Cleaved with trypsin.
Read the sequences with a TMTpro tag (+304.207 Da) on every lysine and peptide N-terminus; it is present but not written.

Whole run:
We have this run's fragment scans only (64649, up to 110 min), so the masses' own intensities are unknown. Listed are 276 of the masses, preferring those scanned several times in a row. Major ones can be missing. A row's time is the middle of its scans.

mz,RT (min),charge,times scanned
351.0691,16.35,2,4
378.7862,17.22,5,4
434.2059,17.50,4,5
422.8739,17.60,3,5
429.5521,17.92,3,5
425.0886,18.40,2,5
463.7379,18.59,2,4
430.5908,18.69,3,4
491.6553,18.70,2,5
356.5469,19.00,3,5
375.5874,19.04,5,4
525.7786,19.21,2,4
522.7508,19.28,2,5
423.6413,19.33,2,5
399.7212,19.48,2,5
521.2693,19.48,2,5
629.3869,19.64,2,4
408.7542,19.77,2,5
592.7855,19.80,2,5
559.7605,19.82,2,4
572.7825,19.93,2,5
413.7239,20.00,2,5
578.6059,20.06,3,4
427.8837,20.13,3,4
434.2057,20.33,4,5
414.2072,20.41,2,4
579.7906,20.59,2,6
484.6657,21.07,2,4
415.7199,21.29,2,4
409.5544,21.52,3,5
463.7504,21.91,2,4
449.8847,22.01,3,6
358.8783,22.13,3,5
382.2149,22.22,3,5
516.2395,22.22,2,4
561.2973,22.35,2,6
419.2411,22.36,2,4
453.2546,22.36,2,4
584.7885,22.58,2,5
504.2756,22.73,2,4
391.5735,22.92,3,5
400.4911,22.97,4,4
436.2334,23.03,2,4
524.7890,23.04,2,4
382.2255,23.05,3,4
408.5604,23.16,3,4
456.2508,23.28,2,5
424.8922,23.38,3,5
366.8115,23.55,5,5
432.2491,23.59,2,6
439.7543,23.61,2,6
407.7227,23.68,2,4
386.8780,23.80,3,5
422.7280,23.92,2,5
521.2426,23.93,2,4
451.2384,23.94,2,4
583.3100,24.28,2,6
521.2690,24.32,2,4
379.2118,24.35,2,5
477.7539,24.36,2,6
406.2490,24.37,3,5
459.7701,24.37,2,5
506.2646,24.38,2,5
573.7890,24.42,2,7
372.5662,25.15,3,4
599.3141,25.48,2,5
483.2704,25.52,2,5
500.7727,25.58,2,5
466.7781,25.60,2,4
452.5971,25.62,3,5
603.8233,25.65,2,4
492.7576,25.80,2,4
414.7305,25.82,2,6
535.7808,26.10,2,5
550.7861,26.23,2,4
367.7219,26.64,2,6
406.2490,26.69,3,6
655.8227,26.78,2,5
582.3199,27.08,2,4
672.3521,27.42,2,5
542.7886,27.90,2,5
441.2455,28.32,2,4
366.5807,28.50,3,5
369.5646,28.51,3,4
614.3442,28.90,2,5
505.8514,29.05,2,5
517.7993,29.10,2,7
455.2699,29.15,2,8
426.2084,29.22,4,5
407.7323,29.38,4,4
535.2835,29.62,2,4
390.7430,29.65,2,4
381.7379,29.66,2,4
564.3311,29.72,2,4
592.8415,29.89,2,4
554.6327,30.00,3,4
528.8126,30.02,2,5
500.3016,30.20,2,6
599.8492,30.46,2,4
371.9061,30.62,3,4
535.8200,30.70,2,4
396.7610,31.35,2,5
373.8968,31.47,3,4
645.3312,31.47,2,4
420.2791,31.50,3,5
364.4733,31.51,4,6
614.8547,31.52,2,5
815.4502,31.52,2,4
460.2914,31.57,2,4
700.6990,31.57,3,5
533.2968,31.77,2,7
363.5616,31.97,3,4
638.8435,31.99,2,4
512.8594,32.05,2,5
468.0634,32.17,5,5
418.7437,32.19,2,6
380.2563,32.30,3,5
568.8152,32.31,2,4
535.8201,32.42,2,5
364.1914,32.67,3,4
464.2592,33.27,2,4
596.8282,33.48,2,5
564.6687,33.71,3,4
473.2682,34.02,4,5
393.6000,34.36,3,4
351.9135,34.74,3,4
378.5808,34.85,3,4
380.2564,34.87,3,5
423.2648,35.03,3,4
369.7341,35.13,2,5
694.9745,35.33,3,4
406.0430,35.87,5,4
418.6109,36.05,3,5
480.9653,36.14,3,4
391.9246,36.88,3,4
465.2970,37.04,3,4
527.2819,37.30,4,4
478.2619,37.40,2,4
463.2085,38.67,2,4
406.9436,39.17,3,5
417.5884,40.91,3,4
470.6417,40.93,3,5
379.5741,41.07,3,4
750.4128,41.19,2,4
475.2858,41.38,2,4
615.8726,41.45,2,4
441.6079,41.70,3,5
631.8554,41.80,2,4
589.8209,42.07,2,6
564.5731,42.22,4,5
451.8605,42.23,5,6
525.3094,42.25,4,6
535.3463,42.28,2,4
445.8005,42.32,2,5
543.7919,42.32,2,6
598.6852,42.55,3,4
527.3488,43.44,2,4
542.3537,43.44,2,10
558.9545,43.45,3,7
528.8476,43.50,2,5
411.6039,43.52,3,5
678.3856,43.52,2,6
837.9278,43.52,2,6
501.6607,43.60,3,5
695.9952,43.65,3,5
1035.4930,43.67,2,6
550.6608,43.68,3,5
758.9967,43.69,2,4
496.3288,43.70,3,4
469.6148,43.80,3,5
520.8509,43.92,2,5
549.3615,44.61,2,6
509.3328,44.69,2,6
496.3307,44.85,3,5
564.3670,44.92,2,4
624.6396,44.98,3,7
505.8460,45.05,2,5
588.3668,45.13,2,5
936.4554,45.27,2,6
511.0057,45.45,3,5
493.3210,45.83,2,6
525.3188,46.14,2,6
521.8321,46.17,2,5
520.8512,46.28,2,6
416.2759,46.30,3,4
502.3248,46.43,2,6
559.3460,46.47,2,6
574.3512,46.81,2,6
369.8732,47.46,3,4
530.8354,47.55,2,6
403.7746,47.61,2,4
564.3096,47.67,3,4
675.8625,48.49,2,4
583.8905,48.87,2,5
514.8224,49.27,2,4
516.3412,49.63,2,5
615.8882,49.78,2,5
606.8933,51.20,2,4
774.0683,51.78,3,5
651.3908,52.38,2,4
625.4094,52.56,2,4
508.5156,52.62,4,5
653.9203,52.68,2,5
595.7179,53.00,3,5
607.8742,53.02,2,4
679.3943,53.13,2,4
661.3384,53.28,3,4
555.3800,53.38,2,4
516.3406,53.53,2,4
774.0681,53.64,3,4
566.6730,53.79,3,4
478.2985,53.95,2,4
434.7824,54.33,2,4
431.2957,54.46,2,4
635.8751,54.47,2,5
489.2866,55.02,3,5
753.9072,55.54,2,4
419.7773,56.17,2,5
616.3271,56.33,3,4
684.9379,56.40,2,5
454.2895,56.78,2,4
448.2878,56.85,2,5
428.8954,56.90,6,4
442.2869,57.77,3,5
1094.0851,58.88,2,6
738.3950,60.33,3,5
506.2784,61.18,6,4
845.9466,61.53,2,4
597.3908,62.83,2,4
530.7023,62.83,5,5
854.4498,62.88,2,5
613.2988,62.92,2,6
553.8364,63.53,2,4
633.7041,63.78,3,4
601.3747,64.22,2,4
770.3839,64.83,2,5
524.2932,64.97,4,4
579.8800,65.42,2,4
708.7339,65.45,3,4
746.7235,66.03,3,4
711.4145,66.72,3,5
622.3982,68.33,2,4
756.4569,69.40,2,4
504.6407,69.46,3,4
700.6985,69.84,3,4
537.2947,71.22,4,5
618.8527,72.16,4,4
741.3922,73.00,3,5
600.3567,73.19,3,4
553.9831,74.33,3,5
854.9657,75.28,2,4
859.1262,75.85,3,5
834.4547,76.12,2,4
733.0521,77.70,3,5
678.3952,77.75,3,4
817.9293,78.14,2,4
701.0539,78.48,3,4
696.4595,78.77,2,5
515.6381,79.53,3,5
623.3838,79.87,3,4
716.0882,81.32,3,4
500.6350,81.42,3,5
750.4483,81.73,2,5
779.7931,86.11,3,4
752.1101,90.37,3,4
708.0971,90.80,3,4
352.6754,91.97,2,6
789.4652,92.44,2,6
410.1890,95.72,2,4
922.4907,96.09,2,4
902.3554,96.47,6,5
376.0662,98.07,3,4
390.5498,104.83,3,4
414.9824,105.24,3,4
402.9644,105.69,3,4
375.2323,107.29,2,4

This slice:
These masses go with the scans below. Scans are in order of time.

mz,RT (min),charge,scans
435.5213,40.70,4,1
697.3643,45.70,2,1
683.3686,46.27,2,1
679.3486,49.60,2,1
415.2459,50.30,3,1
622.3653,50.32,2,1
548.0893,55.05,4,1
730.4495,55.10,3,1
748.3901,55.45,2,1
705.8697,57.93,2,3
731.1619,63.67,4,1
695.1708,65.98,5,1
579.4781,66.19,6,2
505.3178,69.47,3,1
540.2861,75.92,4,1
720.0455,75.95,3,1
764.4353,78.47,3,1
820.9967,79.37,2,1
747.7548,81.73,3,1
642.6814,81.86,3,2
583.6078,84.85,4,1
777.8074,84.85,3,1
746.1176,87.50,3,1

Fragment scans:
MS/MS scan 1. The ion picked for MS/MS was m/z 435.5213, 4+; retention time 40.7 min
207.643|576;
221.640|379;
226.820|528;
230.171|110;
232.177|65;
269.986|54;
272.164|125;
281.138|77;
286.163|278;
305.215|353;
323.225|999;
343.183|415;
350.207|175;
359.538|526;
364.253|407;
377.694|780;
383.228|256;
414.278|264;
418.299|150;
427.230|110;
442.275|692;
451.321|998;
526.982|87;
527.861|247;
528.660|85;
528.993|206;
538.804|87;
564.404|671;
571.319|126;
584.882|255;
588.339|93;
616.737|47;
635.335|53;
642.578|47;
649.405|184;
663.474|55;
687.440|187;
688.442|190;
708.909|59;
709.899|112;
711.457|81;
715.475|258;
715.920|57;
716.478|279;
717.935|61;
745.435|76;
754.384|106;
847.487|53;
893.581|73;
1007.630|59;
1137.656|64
Fragment assignments: nothing assigned
Likeliest peptide: unknown

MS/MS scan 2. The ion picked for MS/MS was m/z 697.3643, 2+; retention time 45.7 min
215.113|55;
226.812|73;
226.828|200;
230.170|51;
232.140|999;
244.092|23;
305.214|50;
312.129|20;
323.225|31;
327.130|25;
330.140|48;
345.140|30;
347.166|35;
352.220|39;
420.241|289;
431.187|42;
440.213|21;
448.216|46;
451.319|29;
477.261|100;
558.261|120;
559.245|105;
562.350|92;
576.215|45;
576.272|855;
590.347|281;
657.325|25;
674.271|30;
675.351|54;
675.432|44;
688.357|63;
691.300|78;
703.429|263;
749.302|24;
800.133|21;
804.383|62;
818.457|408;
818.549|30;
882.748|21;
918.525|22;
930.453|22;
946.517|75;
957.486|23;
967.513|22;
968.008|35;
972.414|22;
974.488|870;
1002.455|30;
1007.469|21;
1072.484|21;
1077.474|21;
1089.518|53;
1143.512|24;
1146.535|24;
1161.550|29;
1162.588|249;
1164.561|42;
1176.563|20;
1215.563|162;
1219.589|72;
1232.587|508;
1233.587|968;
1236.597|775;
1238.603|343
Fragment assignments: 232.140: y2+ +GR, 347.166: y3+ +D, 448.216: y4+ +T, 576.272: y5+ +Q, 691.300: y6+ +D, 804.383: y7+ +I, 974.488: y9+ +GL, 420.241: b1+ +D, 477.261: b2+ +G, 590.347: b3+ +L, 703.429: b4+ +I, 818.457: b5+ +D, 946.517: b6+ +Q, 1162.588: b8+ +TD, 215.113: y2-NH3+, 330.140: y3-NH3+, 431.187: y4-NH3+, 558.261: y5-H2O+, 559.245: y5-NH3+, 674.271: y6-NH3+, 562.350: a3+, 675.432: a4+, 918.525: a6+, 688.357: p-H2O++, 244.092: int. DQ, 327.130: int. DQT-H2O, 345.140: int. DQT, 305.214: cleaved tag
Likeliest peptide: DGLIDQTDGR
How sure: 0.99
Competing matches: none close

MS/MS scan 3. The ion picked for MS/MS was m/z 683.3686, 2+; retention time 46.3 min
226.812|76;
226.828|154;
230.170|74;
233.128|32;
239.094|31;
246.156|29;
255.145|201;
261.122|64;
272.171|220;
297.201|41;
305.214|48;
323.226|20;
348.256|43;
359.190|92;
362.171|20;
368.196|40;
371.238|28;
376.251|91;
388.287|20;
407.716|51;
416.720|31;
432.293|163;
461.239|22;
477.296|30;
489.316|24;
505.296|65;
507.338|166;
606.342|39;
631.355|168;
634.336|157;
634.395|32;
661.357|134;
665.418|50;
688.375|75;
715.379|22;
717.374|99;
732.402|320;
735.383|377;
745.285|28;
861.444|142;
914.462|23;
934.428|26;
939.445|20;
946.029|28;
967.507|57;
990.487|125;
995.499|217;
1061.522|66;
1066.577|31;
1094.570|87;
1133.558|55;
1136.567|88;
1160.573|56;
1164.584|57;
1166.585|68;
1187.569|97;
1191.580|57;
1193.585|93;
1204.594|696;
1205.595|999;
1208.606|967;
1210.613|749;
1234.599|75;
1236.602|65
Fragment assignments: 272.171: y2+ +PR, 371.238: y3+ +V, 631.355: y5+ +PY, 732.402: y6+ +T, 861.444: y7+ +E, 990.487: y8+ +E, 376.251: b1+ +A, 505.296: b2+ +E, 634.336: b3+ +E, 735.383: b4+ +T, 995.499: b6+ +PY, 1094.570: b7+ +V, 255.145: y2-NH3+, 715.379: y6-NH3+, 717.374: b4-H2O+, 348.256: a1+, 477.296: a2+, 606.342: a3+, 967.507: a6+, 1066.577: a7+, 362.171: int. TPY, 461.239: int. TPYV, 305.214: cleaved tag
Likeliest peptide: AEETPYVPR
How sure: 0.99
Competing matches: none close

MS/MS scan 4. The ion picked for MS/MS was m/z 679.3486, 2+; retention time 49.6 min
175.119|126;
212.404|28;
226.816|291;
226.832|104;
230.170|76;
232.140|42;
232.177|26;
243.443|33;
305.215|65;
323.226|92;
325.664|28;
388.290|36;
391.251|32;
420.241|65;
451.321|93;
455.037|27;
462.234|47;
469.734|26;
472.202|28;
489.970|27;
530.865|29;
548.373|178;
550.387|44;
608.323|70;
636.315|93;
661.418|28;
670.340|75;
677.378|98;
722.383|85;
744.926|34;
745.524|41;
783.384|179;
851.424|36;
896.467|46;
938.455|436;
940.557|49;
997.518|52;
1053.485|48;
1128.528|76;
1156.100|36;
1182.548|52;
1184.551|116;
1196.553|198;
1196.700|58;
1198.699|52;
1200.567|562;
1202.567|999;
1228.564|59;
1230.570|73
Fragment assignments: 175.119: y1+ +R, 462.234: y4+ +TGE, 722.383: y6+ +FI, 851.424: y7+ +E, 938.455: y8+ +S, 469.734: y8++, 420.241: b1+ +D, 636.315: b3+ +SE, 783.384: b4+ +F, 896.467: b5+ +I, 997.518: b6+ +T, 608.323: a3+, 670.340: p-H2O++, 305.215: cleaved tag
Likeliest peptide: DSEFITGER
How sure: 0.99
Competing matches: none close

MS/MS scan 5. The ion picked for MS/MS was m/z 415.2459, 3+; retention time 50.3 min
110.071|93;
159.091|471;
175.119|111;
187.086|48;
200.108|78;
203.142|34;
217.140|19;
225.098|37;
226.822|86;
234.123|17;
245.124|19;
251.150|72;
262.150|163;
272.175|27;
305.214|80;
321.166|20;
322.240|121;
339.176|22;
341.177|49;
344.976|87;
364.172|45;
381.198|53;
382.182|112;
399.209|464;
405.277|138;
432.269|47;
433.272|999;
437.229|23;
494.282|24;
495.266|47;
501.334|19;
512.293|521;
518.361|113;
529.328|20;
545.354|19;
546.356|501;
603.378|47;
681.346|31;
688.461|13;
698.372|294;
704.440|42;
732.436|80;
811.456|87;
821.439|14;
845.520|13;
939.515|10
Fragment assignments: 175.119: y1+ +R, 262.150: y2+ +S, 399.209: y3+ +H, 200.108: y3++, 512.293: y4+ +L, 698.372: y5+ +W, 811.456: y6+ +I, 433.272: b1+ +Q, 546.356: b2+ +I, 732.436: b3+ +W, 845.520: b4+ +L, 245.124: y2-NH3+, 381.198: y3-H2O+, 382.182: y3-NH3+, 494.282: y4-H2O+, 495.266: y4-NH3+, 681.346: y5-NH3+, 341.177: y5-NH3++, 529.328: b2-NH3+, 405.277: a1+, 518.361: a2+, 704.440: a3+, 225.098: int. HS, 251.150: int. LH, 437.229: int. WLH, 110.071: immonium H, 159.091: immonium W, 305.214: cleaved tag
Likeliest peptide: QIWLHSR
How sure: 0.99
Competing matches: none close

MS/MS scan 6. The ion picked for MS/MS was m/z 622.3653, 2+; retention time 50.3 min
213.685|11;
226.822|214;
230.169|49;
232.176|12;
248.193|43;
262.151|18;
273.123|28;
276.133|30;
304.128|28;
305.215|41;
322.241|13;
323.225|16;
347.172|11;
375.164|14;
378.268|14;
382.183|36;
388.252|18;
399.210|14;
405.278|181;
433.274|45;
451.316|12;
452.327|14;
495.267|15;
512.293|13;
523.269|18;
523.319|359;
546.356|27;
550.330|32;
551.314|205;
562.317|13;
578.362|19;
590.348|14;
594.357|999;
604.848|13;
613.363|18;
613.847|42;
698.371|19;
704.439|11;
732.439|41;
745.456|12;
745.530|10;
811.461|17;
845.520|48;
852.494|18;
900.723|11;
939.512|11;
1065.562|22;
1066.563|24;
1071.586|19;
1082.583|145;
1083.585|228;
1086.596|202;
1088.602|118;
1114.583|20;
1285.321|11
The same neutral mass as scan 5, at another charge and at about the same time. Shared peaks include that scan's b2+, b3+, b4+, y2+, y3+, y4+, y5+ and y6+.
Fragment assignments: 262.151: y2+ +SR, 399.210: y3+ +H, 512.293: y4+ +L, 698.371: y5+ +W, 811.461: y6+ +I, 433.274: b1+ +Q, 546.356: b2+ +I, 732.439: b3+ +W, 845.520: b4+ +L, 382.183: y3-NH3+, 495.267: y4-NH3+, 405.278: a1+, 704.439: a3+, 613.363: p-H2O++, 613.847: p-NH3++, 305.215: cleaved tag
Likeliest peptide: QIWLHSR
How sure: 0.99
Competing matches: none close

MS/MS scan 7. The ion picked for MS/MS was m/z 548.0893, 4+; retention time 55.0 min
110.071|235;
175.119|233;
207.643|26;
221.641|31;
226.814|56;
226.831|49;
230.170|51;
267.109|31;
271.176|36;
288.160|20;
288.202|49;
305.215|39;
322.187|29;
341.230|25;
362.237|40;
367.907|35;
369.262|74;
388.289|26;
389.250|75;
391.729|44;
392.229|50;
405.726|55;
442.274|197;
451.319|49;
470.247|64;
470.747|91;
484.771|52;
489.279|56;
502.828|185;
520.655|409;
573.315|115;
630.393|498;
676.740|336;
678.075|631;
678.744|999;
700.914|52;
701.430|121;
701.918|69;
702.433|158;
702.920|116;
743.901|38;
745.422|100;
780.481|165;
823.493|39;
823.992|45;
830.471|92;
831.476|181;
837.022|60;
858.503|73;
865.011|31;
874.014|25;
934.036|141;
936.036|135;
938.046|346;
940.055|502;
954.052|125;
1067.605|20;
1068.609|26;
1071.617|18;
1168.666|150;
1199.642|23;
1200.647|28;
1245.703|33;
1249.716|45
Fragment assignments: 175.119: y1+ +R, 288.202: y2+ +I, 389.250: y3+ +T, 630.393: y5+ +LQ, 745.422: y6+ +D, 858.503: y7+ +L, 1071.617: y9+ +VN, 1168.666: y10+ +P, 369.262: b1++ +K, 341.230: b3+++ +QR, 780.481: b8++, 520.655: b8+++, 837.022: b9++ +L, 271.176: y2-NH3+, 502.828: b3-NH3++, 305.215: cleaved tag
Likeliest peptide: KQRPVNLDLQTIR
How sure: 0.99
Competing matches: none close

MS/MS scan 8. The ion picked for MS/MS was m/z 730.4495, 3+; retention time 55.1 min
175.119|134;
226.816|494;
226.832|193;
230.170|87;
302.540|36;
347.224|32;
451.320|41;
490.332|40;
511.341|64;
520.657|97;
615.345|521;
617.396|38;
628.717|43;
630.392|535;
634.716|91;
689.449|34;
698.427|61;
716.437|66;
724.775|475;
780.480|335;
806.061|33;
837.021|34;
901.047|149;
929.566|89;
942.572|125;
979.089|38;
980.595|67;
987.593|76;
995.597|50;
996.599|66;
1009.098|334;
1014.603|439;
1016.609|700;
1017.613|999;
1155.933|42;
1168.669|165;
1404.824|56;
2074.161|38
The same neutral mass as scan 7, at another charge and at about the same time. The peaks in common include scan 7's b8++, b9++, y1+, y5+ and y10+.
Fragment assignments: 175.119: y1+ +R, 630.392: y5+, 1168.669: y10+, 511.341: b3++ +KQR, 780.480: b8++, 837.021: b9++ +L, 901.047: b10++ +Q, 942.572: b11-H2O++, 724.775: p-NH3+++
Likeliest peptide: KQRPVNLDLQTIR
How sure: 0.90
Competing matches: none close

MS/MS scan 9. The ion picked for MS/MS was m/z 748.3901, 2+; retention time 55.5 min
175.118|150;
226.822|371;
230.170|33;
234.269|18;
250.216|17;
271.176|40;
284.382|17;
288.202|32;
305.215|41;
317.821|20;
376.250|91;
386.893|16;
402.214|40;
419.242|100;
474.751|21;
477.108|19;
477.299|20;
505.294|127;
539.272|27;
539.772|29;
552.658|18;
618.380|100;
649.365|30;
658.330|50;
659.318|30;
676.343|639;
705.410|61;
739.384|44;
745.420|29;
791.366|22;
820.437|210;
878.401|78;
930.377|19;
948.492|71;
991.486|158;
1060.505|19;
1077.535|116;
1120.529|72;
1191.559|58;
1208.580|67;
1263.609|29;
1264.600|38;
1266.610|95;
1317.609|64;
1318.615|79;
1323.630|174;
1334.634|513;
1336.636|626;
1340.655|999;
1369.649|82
Fragment assignments: 175.118: y1+ +R, 288.202: y2+ +L, 419.242: y3+ +M, 676.343: y5+ +QE, 791.366: y6+ +D, 878.401: y7+ +S, 991.486: y8+ +L, 1120.529: y9+ +E, 376.250: b1+ +A, 505.294: b2+ +E, 618.380: b3+ +L, 705.410: b4+ +S, 820.437: b5+ +D, 948.492: b6+ +Q, 1077.535: b7+ +E, 1208.580: b8+ +M, 271.176: y2-NH3+, 402.214: y3-NH3+, 658.330: y5-H2O+, 659.318: y5-NH3+, 1060.505: b7-NH3+, 1191.559: b8-NH3+, 477.299: a2+, 739.384: p-H2O++, 305.215: cleaved tag
Likeliest peptide: AELSDQEMLR
How sure: 0.99
Competing matches: none close

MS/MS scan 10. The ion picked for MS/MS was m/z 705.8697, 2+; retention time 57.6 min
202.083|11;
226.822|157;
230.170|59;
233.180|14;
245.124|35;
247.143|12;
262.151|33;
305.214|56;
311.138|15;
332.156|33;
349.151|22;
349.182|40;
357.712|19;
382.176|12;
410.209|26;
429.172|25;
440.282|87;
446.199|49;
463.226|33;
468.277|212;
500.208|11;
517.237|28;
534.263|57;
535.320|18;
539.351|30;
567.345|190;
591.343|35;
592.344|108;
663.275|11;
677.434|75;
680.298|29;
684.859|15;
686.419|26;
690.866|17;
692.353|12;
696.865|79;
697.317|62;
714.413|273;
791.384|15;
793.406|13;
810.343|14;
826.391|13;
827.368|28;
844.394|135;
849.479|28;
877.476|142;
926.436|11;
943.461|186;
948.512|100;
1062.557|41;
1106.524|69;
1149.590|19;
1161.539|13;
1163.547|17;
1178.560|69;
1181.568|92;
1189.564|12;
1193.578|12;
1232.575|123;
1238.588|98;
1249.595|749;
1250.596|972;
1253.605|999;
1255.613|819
Fragment assignments: 262.151: y2+ +SR, 349.182: y3+ +S, 463.226: y4+ +N, 534.263: y5+ +A, 844.394: y7+ +FY, 943.461: y8+ +V, 468.277: b1+ +Y, 567.345: b2+ +V, 714.413: b3+ +F, 877.476: b4+ +Y, 948.512: b5+ +A, 1062.557: b6+ +N, 1149.590: b7+ +S, 245.124: y2-NH3+, 332.156: y3-NH3+, 446.199: y4-NH3+, 517.237: y5-NH3+, 680.298: y6-NH3+, 826.391: y7-H2O+, 827.368: y7-NH3+, 926.436: y8-NH3+, 440.282: a1+, 539.351: a2+, 686.419: a3+, 849.479: a4+, 696.865: p-H2O++, 349.151: int. YAN, 382.176: int. FYA, 410.209: int. VFY, 305.214: cleaved tag
Likeliest peptide: YVFYANSSR
How sure: 0.99
Competing matches: none close

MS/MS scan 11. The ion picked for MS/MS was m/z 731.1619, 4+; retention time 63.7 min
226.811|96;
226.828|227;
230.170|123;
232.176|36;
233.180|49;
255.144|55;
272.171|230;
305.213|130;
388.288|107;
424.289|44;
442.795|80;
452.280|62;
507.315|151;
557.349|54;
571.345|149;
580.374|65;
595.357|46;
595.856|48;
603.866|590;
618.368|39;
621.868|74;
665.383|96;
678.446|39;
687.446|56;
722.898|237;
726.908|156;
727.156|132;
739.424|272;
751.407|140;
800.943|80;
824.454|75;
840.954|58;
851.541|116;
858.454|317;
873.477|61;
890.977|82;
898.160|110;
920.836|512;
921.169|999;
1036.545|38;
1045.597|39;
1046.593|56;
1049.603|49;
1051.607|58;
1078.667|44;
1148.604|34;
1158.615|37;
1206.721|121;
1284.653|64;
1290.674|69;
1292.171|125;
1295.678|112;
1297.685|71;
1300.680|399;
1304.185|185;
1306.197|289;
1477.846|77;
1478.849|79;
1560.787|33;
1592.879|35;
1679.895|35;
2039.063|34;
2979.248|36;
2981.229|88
Fragment assignments: 272.171: y2+ +PR, 851.541: y4+ +FK, 1078.667: y6+ +NL, 1206.721: y7+ +Q, 603.866: y7++, 1477.846: y10+ +GVD, 739.424: y10++, 1592.879: y11+ +D, 1679.895: y12+ +S, 890.977: y13++ +T, 452.280: b1+ +F, 442.795: b2++ +K, 507.315: b3++ +E, 571.345: b4++ +Q, 621.868: b5++ +T, 665.383: b6++ +S, 722.898: b7++ +D, 751.407: b8++ +G, 800.943: b9++ +V, 858.454: b10++ +D, 255.144: y2-NH3+, 687.446: y3-NH3+, 595.357: y7-NH3++, 424.289: a1+, 726.908: p-NH3++++, 580.374: int. FK, 305.213: cleaved tag, 595.856: y7-NH3++ isotope, 727.156: p-NH3++++ isotope, 1478.849: y10+ isotope
Likeliest peptide: FKEQTSDGVDQNLFKPR
How sure: 0.99
Competing matches: none close

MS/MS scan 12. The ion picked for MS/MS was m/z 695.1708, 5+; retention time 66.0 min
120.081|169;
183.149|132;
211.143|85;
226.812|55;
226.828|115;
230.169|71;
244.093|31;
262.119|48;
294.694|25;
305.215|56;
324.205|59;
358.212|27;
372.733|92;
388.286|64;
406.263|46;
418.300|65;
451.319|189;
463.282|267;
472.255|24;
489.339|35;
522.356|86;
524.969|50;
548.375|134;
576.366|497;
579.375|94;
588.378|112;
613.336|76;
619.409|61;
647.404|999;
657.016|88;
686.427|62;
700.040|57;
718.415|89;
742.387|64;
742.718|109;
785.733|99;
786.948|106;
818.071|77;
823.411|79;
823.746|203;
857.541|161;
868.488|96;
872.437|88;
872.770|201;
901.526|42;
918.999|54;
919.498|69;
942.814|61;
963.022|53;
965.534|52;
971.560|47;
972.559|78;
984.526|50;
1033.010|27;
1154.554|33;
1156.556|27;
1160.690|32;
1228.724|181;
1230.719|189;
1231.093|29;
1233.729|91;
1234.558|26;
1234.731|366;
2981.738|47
Fragment assignments: 451.319: y1+ +K, 588.378: y2+ +H, 294.694: y2++, 579.375: y4++ +KH, 718.415: y6++ +YD, 786.948: y7++ +H, 524.969: y7+++, 868.488: y8++ +Y, 918.999: y9++ +T, 984.526: y10++ +M, 742.387: y12+++ +EQ, 823.411: y14+++ +NE, 872.437: y15+++ +F, 406.263: b1+ +T, 463.282: b2+ +G, 576.366: b3+ +I, 647.404: b4+ +A, 857.541: b6+ +PL, 548.375: a3+, 619.409: a4+, 183.149: int. PL-CO, 211.143: int. PL, 244.093: int. NE, 262.119: int. FN, 358.212: int. PLF, 472.255: int. PLFN, 120.081: immonium F, 305.215: cleaved tag, 742.718: y12+++ isotope, 823.746: y14+++ isotope, 872.770: y15+++ isotope, 919.498: y9++ isotope
Likeliest peptide: TGIAPLFNEEQMTYHYDKHHK
How sure: 0.99
Competing matches: none close

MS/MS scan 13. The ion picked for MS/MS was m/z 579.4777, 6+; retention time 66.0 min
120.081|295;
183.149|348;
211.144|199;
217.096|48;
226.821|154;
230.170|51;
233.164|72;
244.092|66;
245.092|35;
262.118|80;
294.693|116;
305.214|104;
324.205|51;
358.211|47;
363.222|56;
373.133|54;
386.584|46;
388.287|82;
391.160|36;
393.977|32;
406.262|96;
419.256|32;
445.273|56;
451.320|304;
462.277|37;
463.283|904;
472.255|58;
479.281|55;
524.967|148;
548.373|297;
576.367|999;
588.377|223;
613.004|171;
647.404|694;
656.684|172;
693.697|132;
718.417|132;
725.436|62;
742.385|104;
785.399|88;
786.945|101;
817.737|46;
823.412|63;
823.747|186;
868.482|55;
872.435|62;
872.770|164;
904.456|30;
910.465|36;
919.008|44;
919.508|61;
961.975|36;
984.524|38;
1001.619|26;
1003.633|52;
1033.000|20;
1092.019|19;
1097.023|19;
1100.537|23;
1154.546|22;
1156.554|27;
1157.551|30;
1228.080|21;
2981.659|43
The same neutral mass as scan 12, at another charge and at about the same time. Shared peaks include that scan's y7++, y7+++, y8++, y9++, y10++, y12+++, y14+++ and y15+++.
Fragment assignments: 451.320: y1+ +K, 588.377: y2+ +H, 294.693: y2++, 725.436: y3+ +H, 363.222: y3++, 386.584: y4+++ +K, 718.417: y6++ +YD, 479.281: y6+++, 786.945: y7++ +H, 524.967: y7+++, 868.482: y8++ +Y, 919.008: y9++ +T, 613.004: y9+++, 984.524: y10++ +M, 656.684: y10+++, 742.385: y12+++ +EQ, 785.399: y13+++ +E, 823.412: y14+++ +N, 872.435: y15+++ +F, 406.262: b1+ +T, 463.283: b2+ +G, 576.367: b3+ +I, 647.404: b4+ +A, 1100.537: b16++, 445.273: b2-H2O+, 1092.019: b16-NH3++, 548.373: a3+, 183.149: int. PL-CO, 211.144: int. PL, 244.092: int. NE, 262.118: int. FN, 358.211: int. PLF, 373.133: int. NEE, 391.160: int. FNE, 472.255: int. PLFN, 120.081: immonium F, 305.214: cleaved tag, 872.770: y15+++ isotope, 919.508: y9++ isotope
Likeliest peptide: TGIAPLFNEEQMTYHYDKHHK
How sure: 0.99
Competing matches: none close

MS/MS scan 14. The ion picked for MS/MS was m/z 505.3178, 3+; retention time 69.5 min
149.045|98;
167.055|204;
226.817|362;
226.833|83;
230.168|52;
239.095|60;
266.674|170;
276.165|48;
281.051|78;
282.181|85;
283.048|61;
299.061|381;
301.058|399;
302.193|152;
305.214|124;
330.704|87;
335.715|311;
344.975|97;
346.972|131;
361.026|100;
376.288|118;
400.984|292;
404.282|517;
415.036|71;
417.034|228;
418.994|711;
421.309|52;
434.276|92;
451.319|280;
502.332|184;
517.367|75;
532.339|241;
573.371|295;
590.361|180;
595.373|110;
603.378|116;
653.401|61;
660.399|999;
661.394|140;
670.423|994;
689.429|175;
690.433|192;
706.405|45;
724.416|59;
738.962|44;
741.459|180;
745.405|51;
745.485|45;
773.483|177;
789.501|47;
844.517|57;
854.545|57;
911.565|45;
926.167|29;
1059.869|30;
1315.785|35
Fragment assignments: 276.165: y2+ +TR, 502.332: y4+ +LI, 573.371: y5+ +A, 670.423: y6+ +P, 335.715: y6++, 741.459: y7+ +A, 854.545: y8+ +L, 911.565: y9+ +G, 404.282: b1+ +V, 532.339: b2+ +Q, 603.378: b3+ +A, 660.399: b4+ +G, 773.483: b5+ +L, 844.517: b6+ +A, 653.401: y6-NH3+, 376.288: a1+, 745.485: a5+, 282.181: int. LAP, 305.214: cleaved tag
Likeliest peptide: VQAGLAPALITR
How sure: 0.99
Competing matches: none close

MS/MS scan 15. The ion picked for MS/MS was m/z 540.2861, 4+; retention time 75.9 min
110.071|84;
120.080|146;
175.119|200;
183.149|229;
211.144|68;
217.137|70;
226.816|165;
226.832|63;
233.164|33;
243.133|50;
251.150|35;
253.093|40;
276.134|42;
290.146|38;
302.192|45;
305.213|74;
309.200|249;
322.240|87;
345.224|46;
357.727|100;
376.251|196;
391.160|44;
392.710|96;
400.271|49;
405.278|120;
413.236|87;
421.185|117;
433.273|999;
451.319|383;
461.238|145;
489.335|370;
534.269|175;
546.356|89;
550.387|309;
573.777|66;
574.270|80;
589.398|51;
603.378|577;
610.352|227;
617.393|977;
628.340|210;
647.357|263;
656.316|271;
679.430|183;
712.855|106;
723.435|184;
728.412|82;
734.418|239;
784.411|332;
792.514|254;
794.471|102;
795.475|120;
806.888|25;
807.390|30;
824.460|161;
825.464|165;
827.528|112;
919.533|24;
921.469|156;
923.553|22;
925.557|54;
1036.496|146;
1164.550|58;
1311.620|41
Fragment assignments: 175.119: y1+ +R, 290.146: y2+ +D, 421.185: y3+ +M, 534.269: y4+ +L, 647.357: y5+ +L, 784.411: y6+ +H, 392.710: y6++, 921.469: y7+ +H, 461.238: y7++, 1036.496: y8+ +D, 1164.550: y9+ +Q, 1311.620: y10+ +F, 656.316: y10++, 712.855: y11++ +I, 806.888: y13++ +GM, 433.273: b1+ +Q, 546.356: b2+ +I, 603.378: b3+ +G, 734.418: b4+ +M, 573.777: y9-H2O++, 574.270: y9-NH3++, 405.278: a1+, 251.150: int. HL, 253.093: int. DH, 276.134: int. FQ, 391.160: int. FQD, 110.071: immonium H, 120.080: immonium F, 305.213: cleaved tag, 807.390: y13++ isotope
Likeliest peptide: QIGMIFQDHHLLMDR
How sure: 0.99
Competing matches: none close
Further peaks fit a co-eluting peptide: AIQPILEVK (3+), giving 451.319: y1+, 489.335: b2+, 550.387: y2+, 617.393: b3+, 679.430: y3+, 792.514: y4+, 827.528: b5+

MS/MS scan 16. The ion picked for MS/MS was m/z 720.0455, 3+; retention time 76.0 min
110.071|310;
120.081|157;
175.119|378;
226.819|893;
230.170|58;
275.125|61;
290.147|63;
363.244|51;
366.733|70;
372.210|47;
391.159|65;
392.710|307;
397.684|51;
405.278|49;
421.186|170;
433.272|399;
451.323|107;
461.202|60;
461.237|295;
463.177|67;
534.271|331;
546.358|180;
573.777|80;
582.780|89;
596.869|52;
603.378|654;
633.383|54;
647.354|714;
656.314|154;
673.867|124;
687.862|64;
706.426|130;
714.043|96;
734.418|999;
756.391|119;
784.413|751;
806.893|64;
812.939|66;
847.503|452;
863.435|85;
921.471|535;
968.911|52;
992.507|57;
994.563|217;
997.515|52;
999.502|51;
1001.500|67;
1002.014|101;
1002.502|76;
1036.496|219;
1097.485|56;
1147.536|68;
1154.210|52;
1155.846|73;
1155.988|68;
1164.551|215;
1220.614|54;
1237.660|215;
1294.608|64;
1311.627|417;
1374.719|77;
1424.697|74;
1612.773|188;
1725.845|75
The same neutral mass as scan 15, in a different charge state and at about the same time. The peaks in common include that scan's y6++, y7+, y7++, y8+, y9+, y10+, y10++ and y13++.
Fragment assignments: 175.119: y1+ +R, 290.147: y2+ +D, 421.186: y3+ +M, 534.271: y4+ +L, 647.354: y5+ +L, 784.413: y6+ +H, 392.710: y6++, 921.471: y7+ +H, 461.237: y7++, 1036.496: y8+ +D, 1164.551: y9+ +Q, 582.780: y9++, 1311.627: y10+ +F, 656.314: y10++, 1424.697: y11+ +I, 1612.773: y13+ +GM, 806.893: y13++, 1725.845: y14+ +I, 863.435: y14++, 433.272: b1+ +Q, 546.358: b2+ +I, 603.378: b3+ +G, 734.418: b4+ +M, 847.503: b5+ +I, 994.563: b6+ +F, 1237.660: b8+ +QD, 1374.719: b9+ +H, 687.862: b9++, 756.391: b10++ +H, 812.939: b11++ +L, 992.507: b14++ +LMD, 1147.536: y9-NH3+, 573.777: y9-H2O++, 1294.608: y10-NH3+, 405.278: a1+, 706.426: a4+, 714.043: p-H2O+++, 275.125: int. HH, 391.159: int. FQD, 110.071: immonium H, 120.081: immonium F
Likeliest peptide: QIGMIFQDHHLLMDR
How sure: 0.99
Competing matches: none close

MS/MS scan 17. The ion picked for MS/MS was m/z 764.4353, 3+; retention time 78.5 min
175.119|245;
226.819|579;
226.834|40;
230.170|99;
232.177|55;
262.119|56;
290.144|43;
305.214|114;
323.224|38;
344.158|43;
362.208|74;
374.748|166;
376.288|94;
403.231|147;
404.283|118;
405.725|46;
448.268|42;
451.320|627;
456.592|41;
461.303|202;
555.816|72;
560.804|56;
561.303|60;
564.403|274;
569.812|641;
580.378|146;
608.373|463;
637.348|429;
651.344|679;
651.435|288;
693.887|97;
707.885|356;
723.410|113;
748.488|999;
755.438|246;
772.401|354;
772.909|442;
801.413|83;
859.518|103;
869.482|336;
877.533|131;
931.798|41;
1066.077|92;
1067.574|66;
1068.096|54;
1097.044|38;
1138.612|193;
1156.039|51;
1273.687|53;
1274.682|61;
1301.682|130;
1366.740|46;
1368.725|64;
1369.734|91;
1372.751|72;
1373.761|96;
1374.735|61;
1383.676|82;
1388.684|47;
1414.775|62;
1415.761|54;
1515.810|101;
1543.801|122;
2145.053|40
Fragment assignments: 451.320: y1+ +K, 564.403: y2+ +I, 651.435: y3+ +S, 748.488: y4+ +P, 374.748: y4++, 877.533: y5+ +E, 723.410: b3+ +RFD, 362.208: b3++, 405.725: b4++ +S, 1138.612: b7+ +ITN, 569.812: b7++, 1301.682: b8+ +Y, 651.344: b8++, 1414.775: b9+ +L, 707.885: b9++, 1543.801: b10+ +E, 772.401: b10++, 859.518: y5-H2O+, 560.804: b7-H2O++, 561.303: b7-NH3++, 1273.687: a8+, 1515.810: a10+, 305.214: cleaved tag, 772.909: b10++ isotope, 1274.682: a8+ isotope
Likeliest peptide: RFDSITNYLEPSIK
How sure: 0.99
Competing matches: none close

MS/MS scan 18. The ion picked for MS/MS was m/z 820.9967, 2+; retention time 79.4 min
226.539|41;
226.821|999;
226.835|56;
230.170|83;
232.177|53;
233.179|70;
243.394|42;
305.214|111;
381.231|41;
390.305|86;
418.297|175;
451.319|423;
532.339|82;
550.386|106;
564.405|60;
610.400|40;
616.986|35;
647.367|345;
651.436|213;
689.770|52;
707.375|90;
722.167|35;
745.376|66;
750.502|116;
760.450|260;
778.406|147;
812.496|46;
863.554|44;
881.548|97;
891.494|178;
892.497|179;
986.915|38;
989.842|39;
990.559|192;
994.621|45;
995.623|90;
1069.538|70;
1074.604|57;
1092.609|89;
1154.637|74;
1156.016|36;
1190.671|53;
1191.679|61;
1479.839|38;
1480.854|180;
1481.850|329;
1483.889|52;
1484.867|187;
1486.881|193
Fragment assignments: 451.319: y1+ +K, 550.386: y2+ +V, 651.436: y3+ +T, 750.502: y4+ +V, 881.548: y5+ +M, 994.621: y6+ +I, 418.297: b1+ +L, 532.339: b2+ +N, 647.367: b3+ +D, 760.450: b4+ +I, 891.494: b5+ +M, 990.559: b6+ +V, 1190.671: b8+ +TV, 390.305: a1+, 305.214: cleaved tag, 892.497: b5+ isotope, 1191.679: b8+ isotope
Likeliest peptide: LNDIMVTVK
How sure: 0.99
Competing matches: none close

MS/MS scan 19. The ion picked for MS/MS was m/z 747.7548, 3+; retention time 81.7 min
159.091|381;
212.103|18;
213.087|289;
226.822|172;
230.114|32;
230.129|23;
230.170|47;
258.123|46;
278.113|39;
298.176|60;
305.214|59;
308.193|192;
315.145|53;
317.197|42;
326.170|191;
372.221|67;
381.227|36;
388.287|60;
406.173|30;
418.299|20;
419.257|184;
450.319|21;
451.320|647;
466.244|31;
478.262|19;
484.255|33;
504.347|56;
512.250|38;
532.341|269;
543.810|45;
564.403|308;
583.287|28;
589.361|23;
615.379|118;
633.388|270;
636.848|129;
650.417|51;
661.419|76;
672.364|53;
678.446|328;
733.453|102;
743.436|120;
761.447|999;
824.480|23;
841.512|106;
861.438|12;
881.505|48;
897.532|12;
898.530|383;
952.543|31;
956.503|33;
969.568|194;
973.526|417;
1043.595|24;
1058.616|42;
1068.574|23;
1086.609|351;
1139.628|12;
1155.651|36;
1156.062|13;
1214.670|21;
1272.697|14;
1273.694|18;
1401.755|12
Fragment assignments: 451.320: y1+ +K, 564.403: y2+ +L, 678.446: y3+ +N, 841.512: y4+ +Y, 898.530: y5+ +G, 969.568: y6+ +A, 1155.651: y7+ +W, 419.257: b1+ +N, 532.341: b2+ +I, 633.388: b3+ +T, 761.447: b4+ +Q, 973.526: b6+ +PD, 1086.609: b7+ +L, 1272.697: b8+ +W, 661.419: y3-NH3+, 824.480: y4-NH3+, 881.505: y5-NH3+, 952.543: y6-NH3+, 615.379: b3-H2O+, 743.436: b4-H2O+, 956.503: b6-NH3+, 504.347: a2+, 733.453: a4+, 1058.616: a7+, 212.103: int. TQ-H2O, 213.087: int. PD, 230.114: int. TQ, 230.129: int. WA-CO, 258.123: int. WA, 278.113: int. YN, 315.145: int. WAG, 326.170: int. PDL, 406.173: int. AGYN, 512.250: int. PDLW, 583.287: int. PDLWA, 159.091: immonium W, 305.214: cleaved tag, 1273.694: b8+ isotope
Likeliest peptide: NITQPDLWAGYNLK
How sure: 0.99
Competing matches: none close

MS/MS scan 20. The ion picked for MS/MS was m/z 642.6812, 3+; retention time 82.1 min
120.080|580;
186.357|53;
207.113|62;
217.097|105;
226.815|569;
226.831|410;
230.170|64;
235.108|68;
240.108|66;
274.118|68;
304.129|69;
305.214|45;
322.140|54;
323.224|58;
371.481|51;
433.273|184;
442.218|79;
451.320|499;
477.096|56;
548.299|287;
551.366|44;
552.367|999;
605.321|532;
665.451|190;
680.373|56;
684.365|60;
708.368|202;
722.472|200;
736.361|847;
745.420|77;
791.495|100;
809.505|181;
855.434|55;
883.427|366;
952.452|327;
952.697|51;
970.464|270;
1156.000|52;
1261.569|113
Fragment assignments: 451.320: y1+ +K, 552.367: y2+ +T, 665.451: y3+ +L, 722.472: y4+ +G, 809.505: y5+ +S, 433.273: b1+ +Q, 548.299: b2+ +N(deam), 605.321: b3+ +G, 736.361: b4+ +M, 883.427: b5+ +F, 970.464: b6+ +S, 791.495: y5-H2O+, 952.452: b6-H2O+, 708.368: a4+, 855.434: a5+, 207.113: int. FS-CO, 217.097: int. FS-H2O, 235.108: int. FS, 304.129: int. SFS-H2O, 322.140: int. SFS, 120.080: immonium F, 305.214: cleaved tag
Likeliest peptide: QN(deam)GMFSFSGLTK
How sure: 0.99
Competing matches: none close

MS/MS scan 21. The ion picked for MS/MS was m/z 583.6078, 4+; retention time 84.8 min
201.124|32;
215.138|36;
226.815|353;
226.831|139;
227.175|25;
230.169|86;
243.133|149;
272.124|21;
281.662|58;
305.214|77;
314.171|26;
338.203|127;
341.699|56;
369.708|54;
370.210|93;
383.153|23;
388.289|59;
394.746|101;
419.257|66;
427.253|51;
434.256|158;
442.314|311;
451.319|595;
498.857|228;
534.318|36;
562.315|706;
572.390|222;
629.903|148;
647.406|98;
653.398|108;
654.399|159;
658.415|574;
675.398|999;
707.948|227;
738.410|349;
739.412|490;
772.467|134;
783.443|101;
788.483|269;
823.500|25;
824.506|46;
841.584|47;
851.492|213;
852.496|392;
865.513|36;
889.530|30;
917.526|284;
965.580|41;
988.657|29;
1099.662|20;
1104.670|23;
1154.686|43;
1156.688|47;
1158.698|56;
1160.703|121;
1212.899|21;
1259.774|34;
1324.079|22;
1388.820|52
Fragment assignments: 451.319: y1+ +K, 442.314: y2++ +K, 498.857: y3++ +L, 572.390: y4++ +F, 629.903: y5++ +D, 658.415: y6++ +G, 707.948: y7++ +V, 772.467: y8++ +E, 434.256: b1+ +E, 562.315: b2+ +Q, 675.398: b3+ +L, 788.483: b4+ +L, 917.526: b5+ +E, 534.318: a2+, 647.406: a3+, 889.530: a5+, 215.138: int. LE-CO, 227.175: int. LL, 243.133: int. LE, 272.124: int. VGD, 305.214: cleaved tag
Likeliest peptide: EQLLEVGDFLKK
How sure: 0.99
Competing matches: none close

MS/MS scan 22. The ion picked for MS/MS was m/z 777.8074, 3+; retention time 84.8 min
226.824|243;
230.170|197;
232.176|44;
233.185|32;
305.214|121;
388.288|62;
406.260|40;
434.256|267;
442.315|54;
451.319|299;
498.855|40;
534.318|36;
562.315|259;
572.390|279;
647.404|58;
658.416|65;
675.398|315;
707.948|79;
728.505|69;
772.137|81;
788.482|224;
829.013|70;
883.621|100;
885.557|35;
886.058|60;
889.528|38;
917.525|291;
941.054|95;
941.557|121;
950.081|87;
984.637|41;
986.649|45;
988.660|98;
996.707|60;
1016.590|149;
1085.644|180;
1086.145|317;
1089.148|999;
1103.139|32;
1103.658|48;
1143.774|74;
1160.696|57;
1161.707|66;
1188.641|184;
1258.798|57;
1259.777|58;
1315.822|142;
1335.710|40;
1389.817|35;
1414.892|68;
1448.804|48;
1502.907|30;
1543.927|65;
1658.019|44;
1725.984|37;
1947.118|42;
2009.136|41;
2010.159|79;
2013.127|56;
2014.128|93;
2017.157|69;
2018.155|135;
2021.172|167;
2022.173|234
The same neutral mass as scan 21, in a different charge state and at about the same time. The peaks in common include scan 21's b4+, b5+, y1+, y2++, y3++, y4++, y6++ and y7++.
Fragment assignments: 451.319: y1+ +K, 883.621: y2+ +K, 442.315: y2++, 996.707: y3+ +L, 498.855: y3++, 1143.774: y4+ +F, 572.390: y4++, 1258.798: y5+ +D, 1315.822: y6+ +G, 658.416: y6++, 1414.892: y7+ +V, 707.948: y7++, 1543.927: y8+ +E, 829.013: y9++ +L, 885.557: y10++ +L, 434.256: b1+ +E, 562.315: b2+ +Q, 675.398: b3+ +L, 788.482: b4+ +L, 917.525: b5+ +E, 1016.590: b6+ +V, 1188.641: b8+ +GD, 1335.710: b9+ +F, 1448.804: b10+ +L, 941.054: b11++ +K, 406.260: a1+, 534.318: a2+, 647.404: a3+, 889.528: a5+, 772.137: p-NH3+++, 305.214: cleaved tag, 886.058: y10++ isotope, 941.557: b11++ isotope
Likeliest peptide: EQLLEVGDFLKK
How sure: 0.99
Competing matches: none close

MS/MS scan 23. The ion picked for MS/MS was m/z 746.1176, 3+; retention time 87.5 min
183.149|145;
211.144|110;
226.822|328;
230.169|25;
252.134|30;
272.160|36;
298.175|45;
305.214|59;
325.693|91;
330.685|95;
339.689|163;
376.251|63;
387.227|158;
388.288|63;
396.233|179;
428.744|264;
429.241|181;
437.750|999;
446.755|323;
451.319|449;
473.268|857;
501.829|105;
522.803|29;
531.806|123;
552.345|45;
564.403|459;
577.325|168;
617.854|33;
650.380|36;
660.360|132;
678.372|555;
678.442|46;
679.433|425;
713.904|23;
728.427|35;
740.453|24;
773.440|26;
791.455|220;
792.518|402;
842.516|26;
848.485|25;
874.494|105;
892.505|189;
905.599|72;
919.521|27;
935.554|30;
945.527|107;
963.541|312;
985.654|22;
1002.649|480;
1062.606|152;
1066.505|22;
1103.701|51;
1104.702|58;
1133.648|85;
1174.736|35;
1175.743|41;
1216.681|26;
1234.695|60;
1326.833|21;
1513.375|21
Fragment assignments: 451.319: y1+ +K, 564.403: y2+ +L, 679.433: y3+ +D, 792.518: y4+ +L, 905.599: y5+ +I, 1002.649: y6+ +P, 501.829: y6++, 1103.701: y7+ +T, 1174.736: y8+ +A, 376.251: b1+ +A, 577.325: b3+ +SN, 678.372: b4+ +T, 791.455: b5+ +L, 892.505: b6+ +T, 963.541: b7+ +A, 1062.606: b8+ +V, 1133.648: b9+ +A, 1234.695: b10+ +T, 1326.833: y10-H2O+, 660.360: b4-H2O+, 773.440: b5-H2O+, 874.494: b6-H2O+, 945.527: b7-H2O+, 1216.681: b10-H2O+, 650.380: a4+, 183.149: int. PI-CO, 211.144: int. PI, 272.160: int. TAV, 305.214: cleaved tag, 1104.702: y7+ isotope, 1175.743: y8+ isotope
Likeliest peptide: ASNTLTAVATPILDLK
How sure: 0.99
Competing matches: none close

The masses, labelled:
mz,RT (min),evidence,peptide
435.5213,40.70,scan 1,unassigned
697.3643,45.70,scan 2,DGLIDQTDGR
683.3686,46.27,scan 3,AEETPYVPR
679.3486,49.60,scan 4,DSEFITGER
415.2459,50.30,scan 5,QIWLHSR
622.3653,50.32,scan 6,QIWLHSR
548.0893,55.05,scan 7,KQRPVNLDLQTIR
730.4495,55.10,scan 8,KQRPVNLDLQTIR
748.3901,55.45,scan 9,AELSDQEMLR
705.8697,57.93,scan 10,YVFYANSSR
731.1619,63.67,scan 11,FKEQTSDGVDQNLFKPR
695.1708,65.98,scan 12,TGIAPLFNEEQMTYHYDKHHK
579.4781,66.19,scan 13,TGIAPLFNEEQMTYHYDKHHK
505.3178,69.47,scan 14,VQAGLAPALITR
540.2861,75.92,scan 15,QIGMIFQDHHLLMDR
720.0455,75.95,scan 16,QIGMIFQDHHLLMDR
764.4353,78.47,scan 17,RFDSITNYLEPSIK
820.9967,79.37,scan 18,LNDIMVTVK
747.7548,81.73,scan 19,NITQPDLWAGYNLK
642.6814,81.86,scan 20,QN(deam)GMFSFSGLTK
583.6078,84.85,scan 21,EQLLEVGDFLKK
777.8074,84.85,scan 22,EQLLEVGDFLKK
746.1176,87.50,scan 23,ASNTLTAVATPILDLK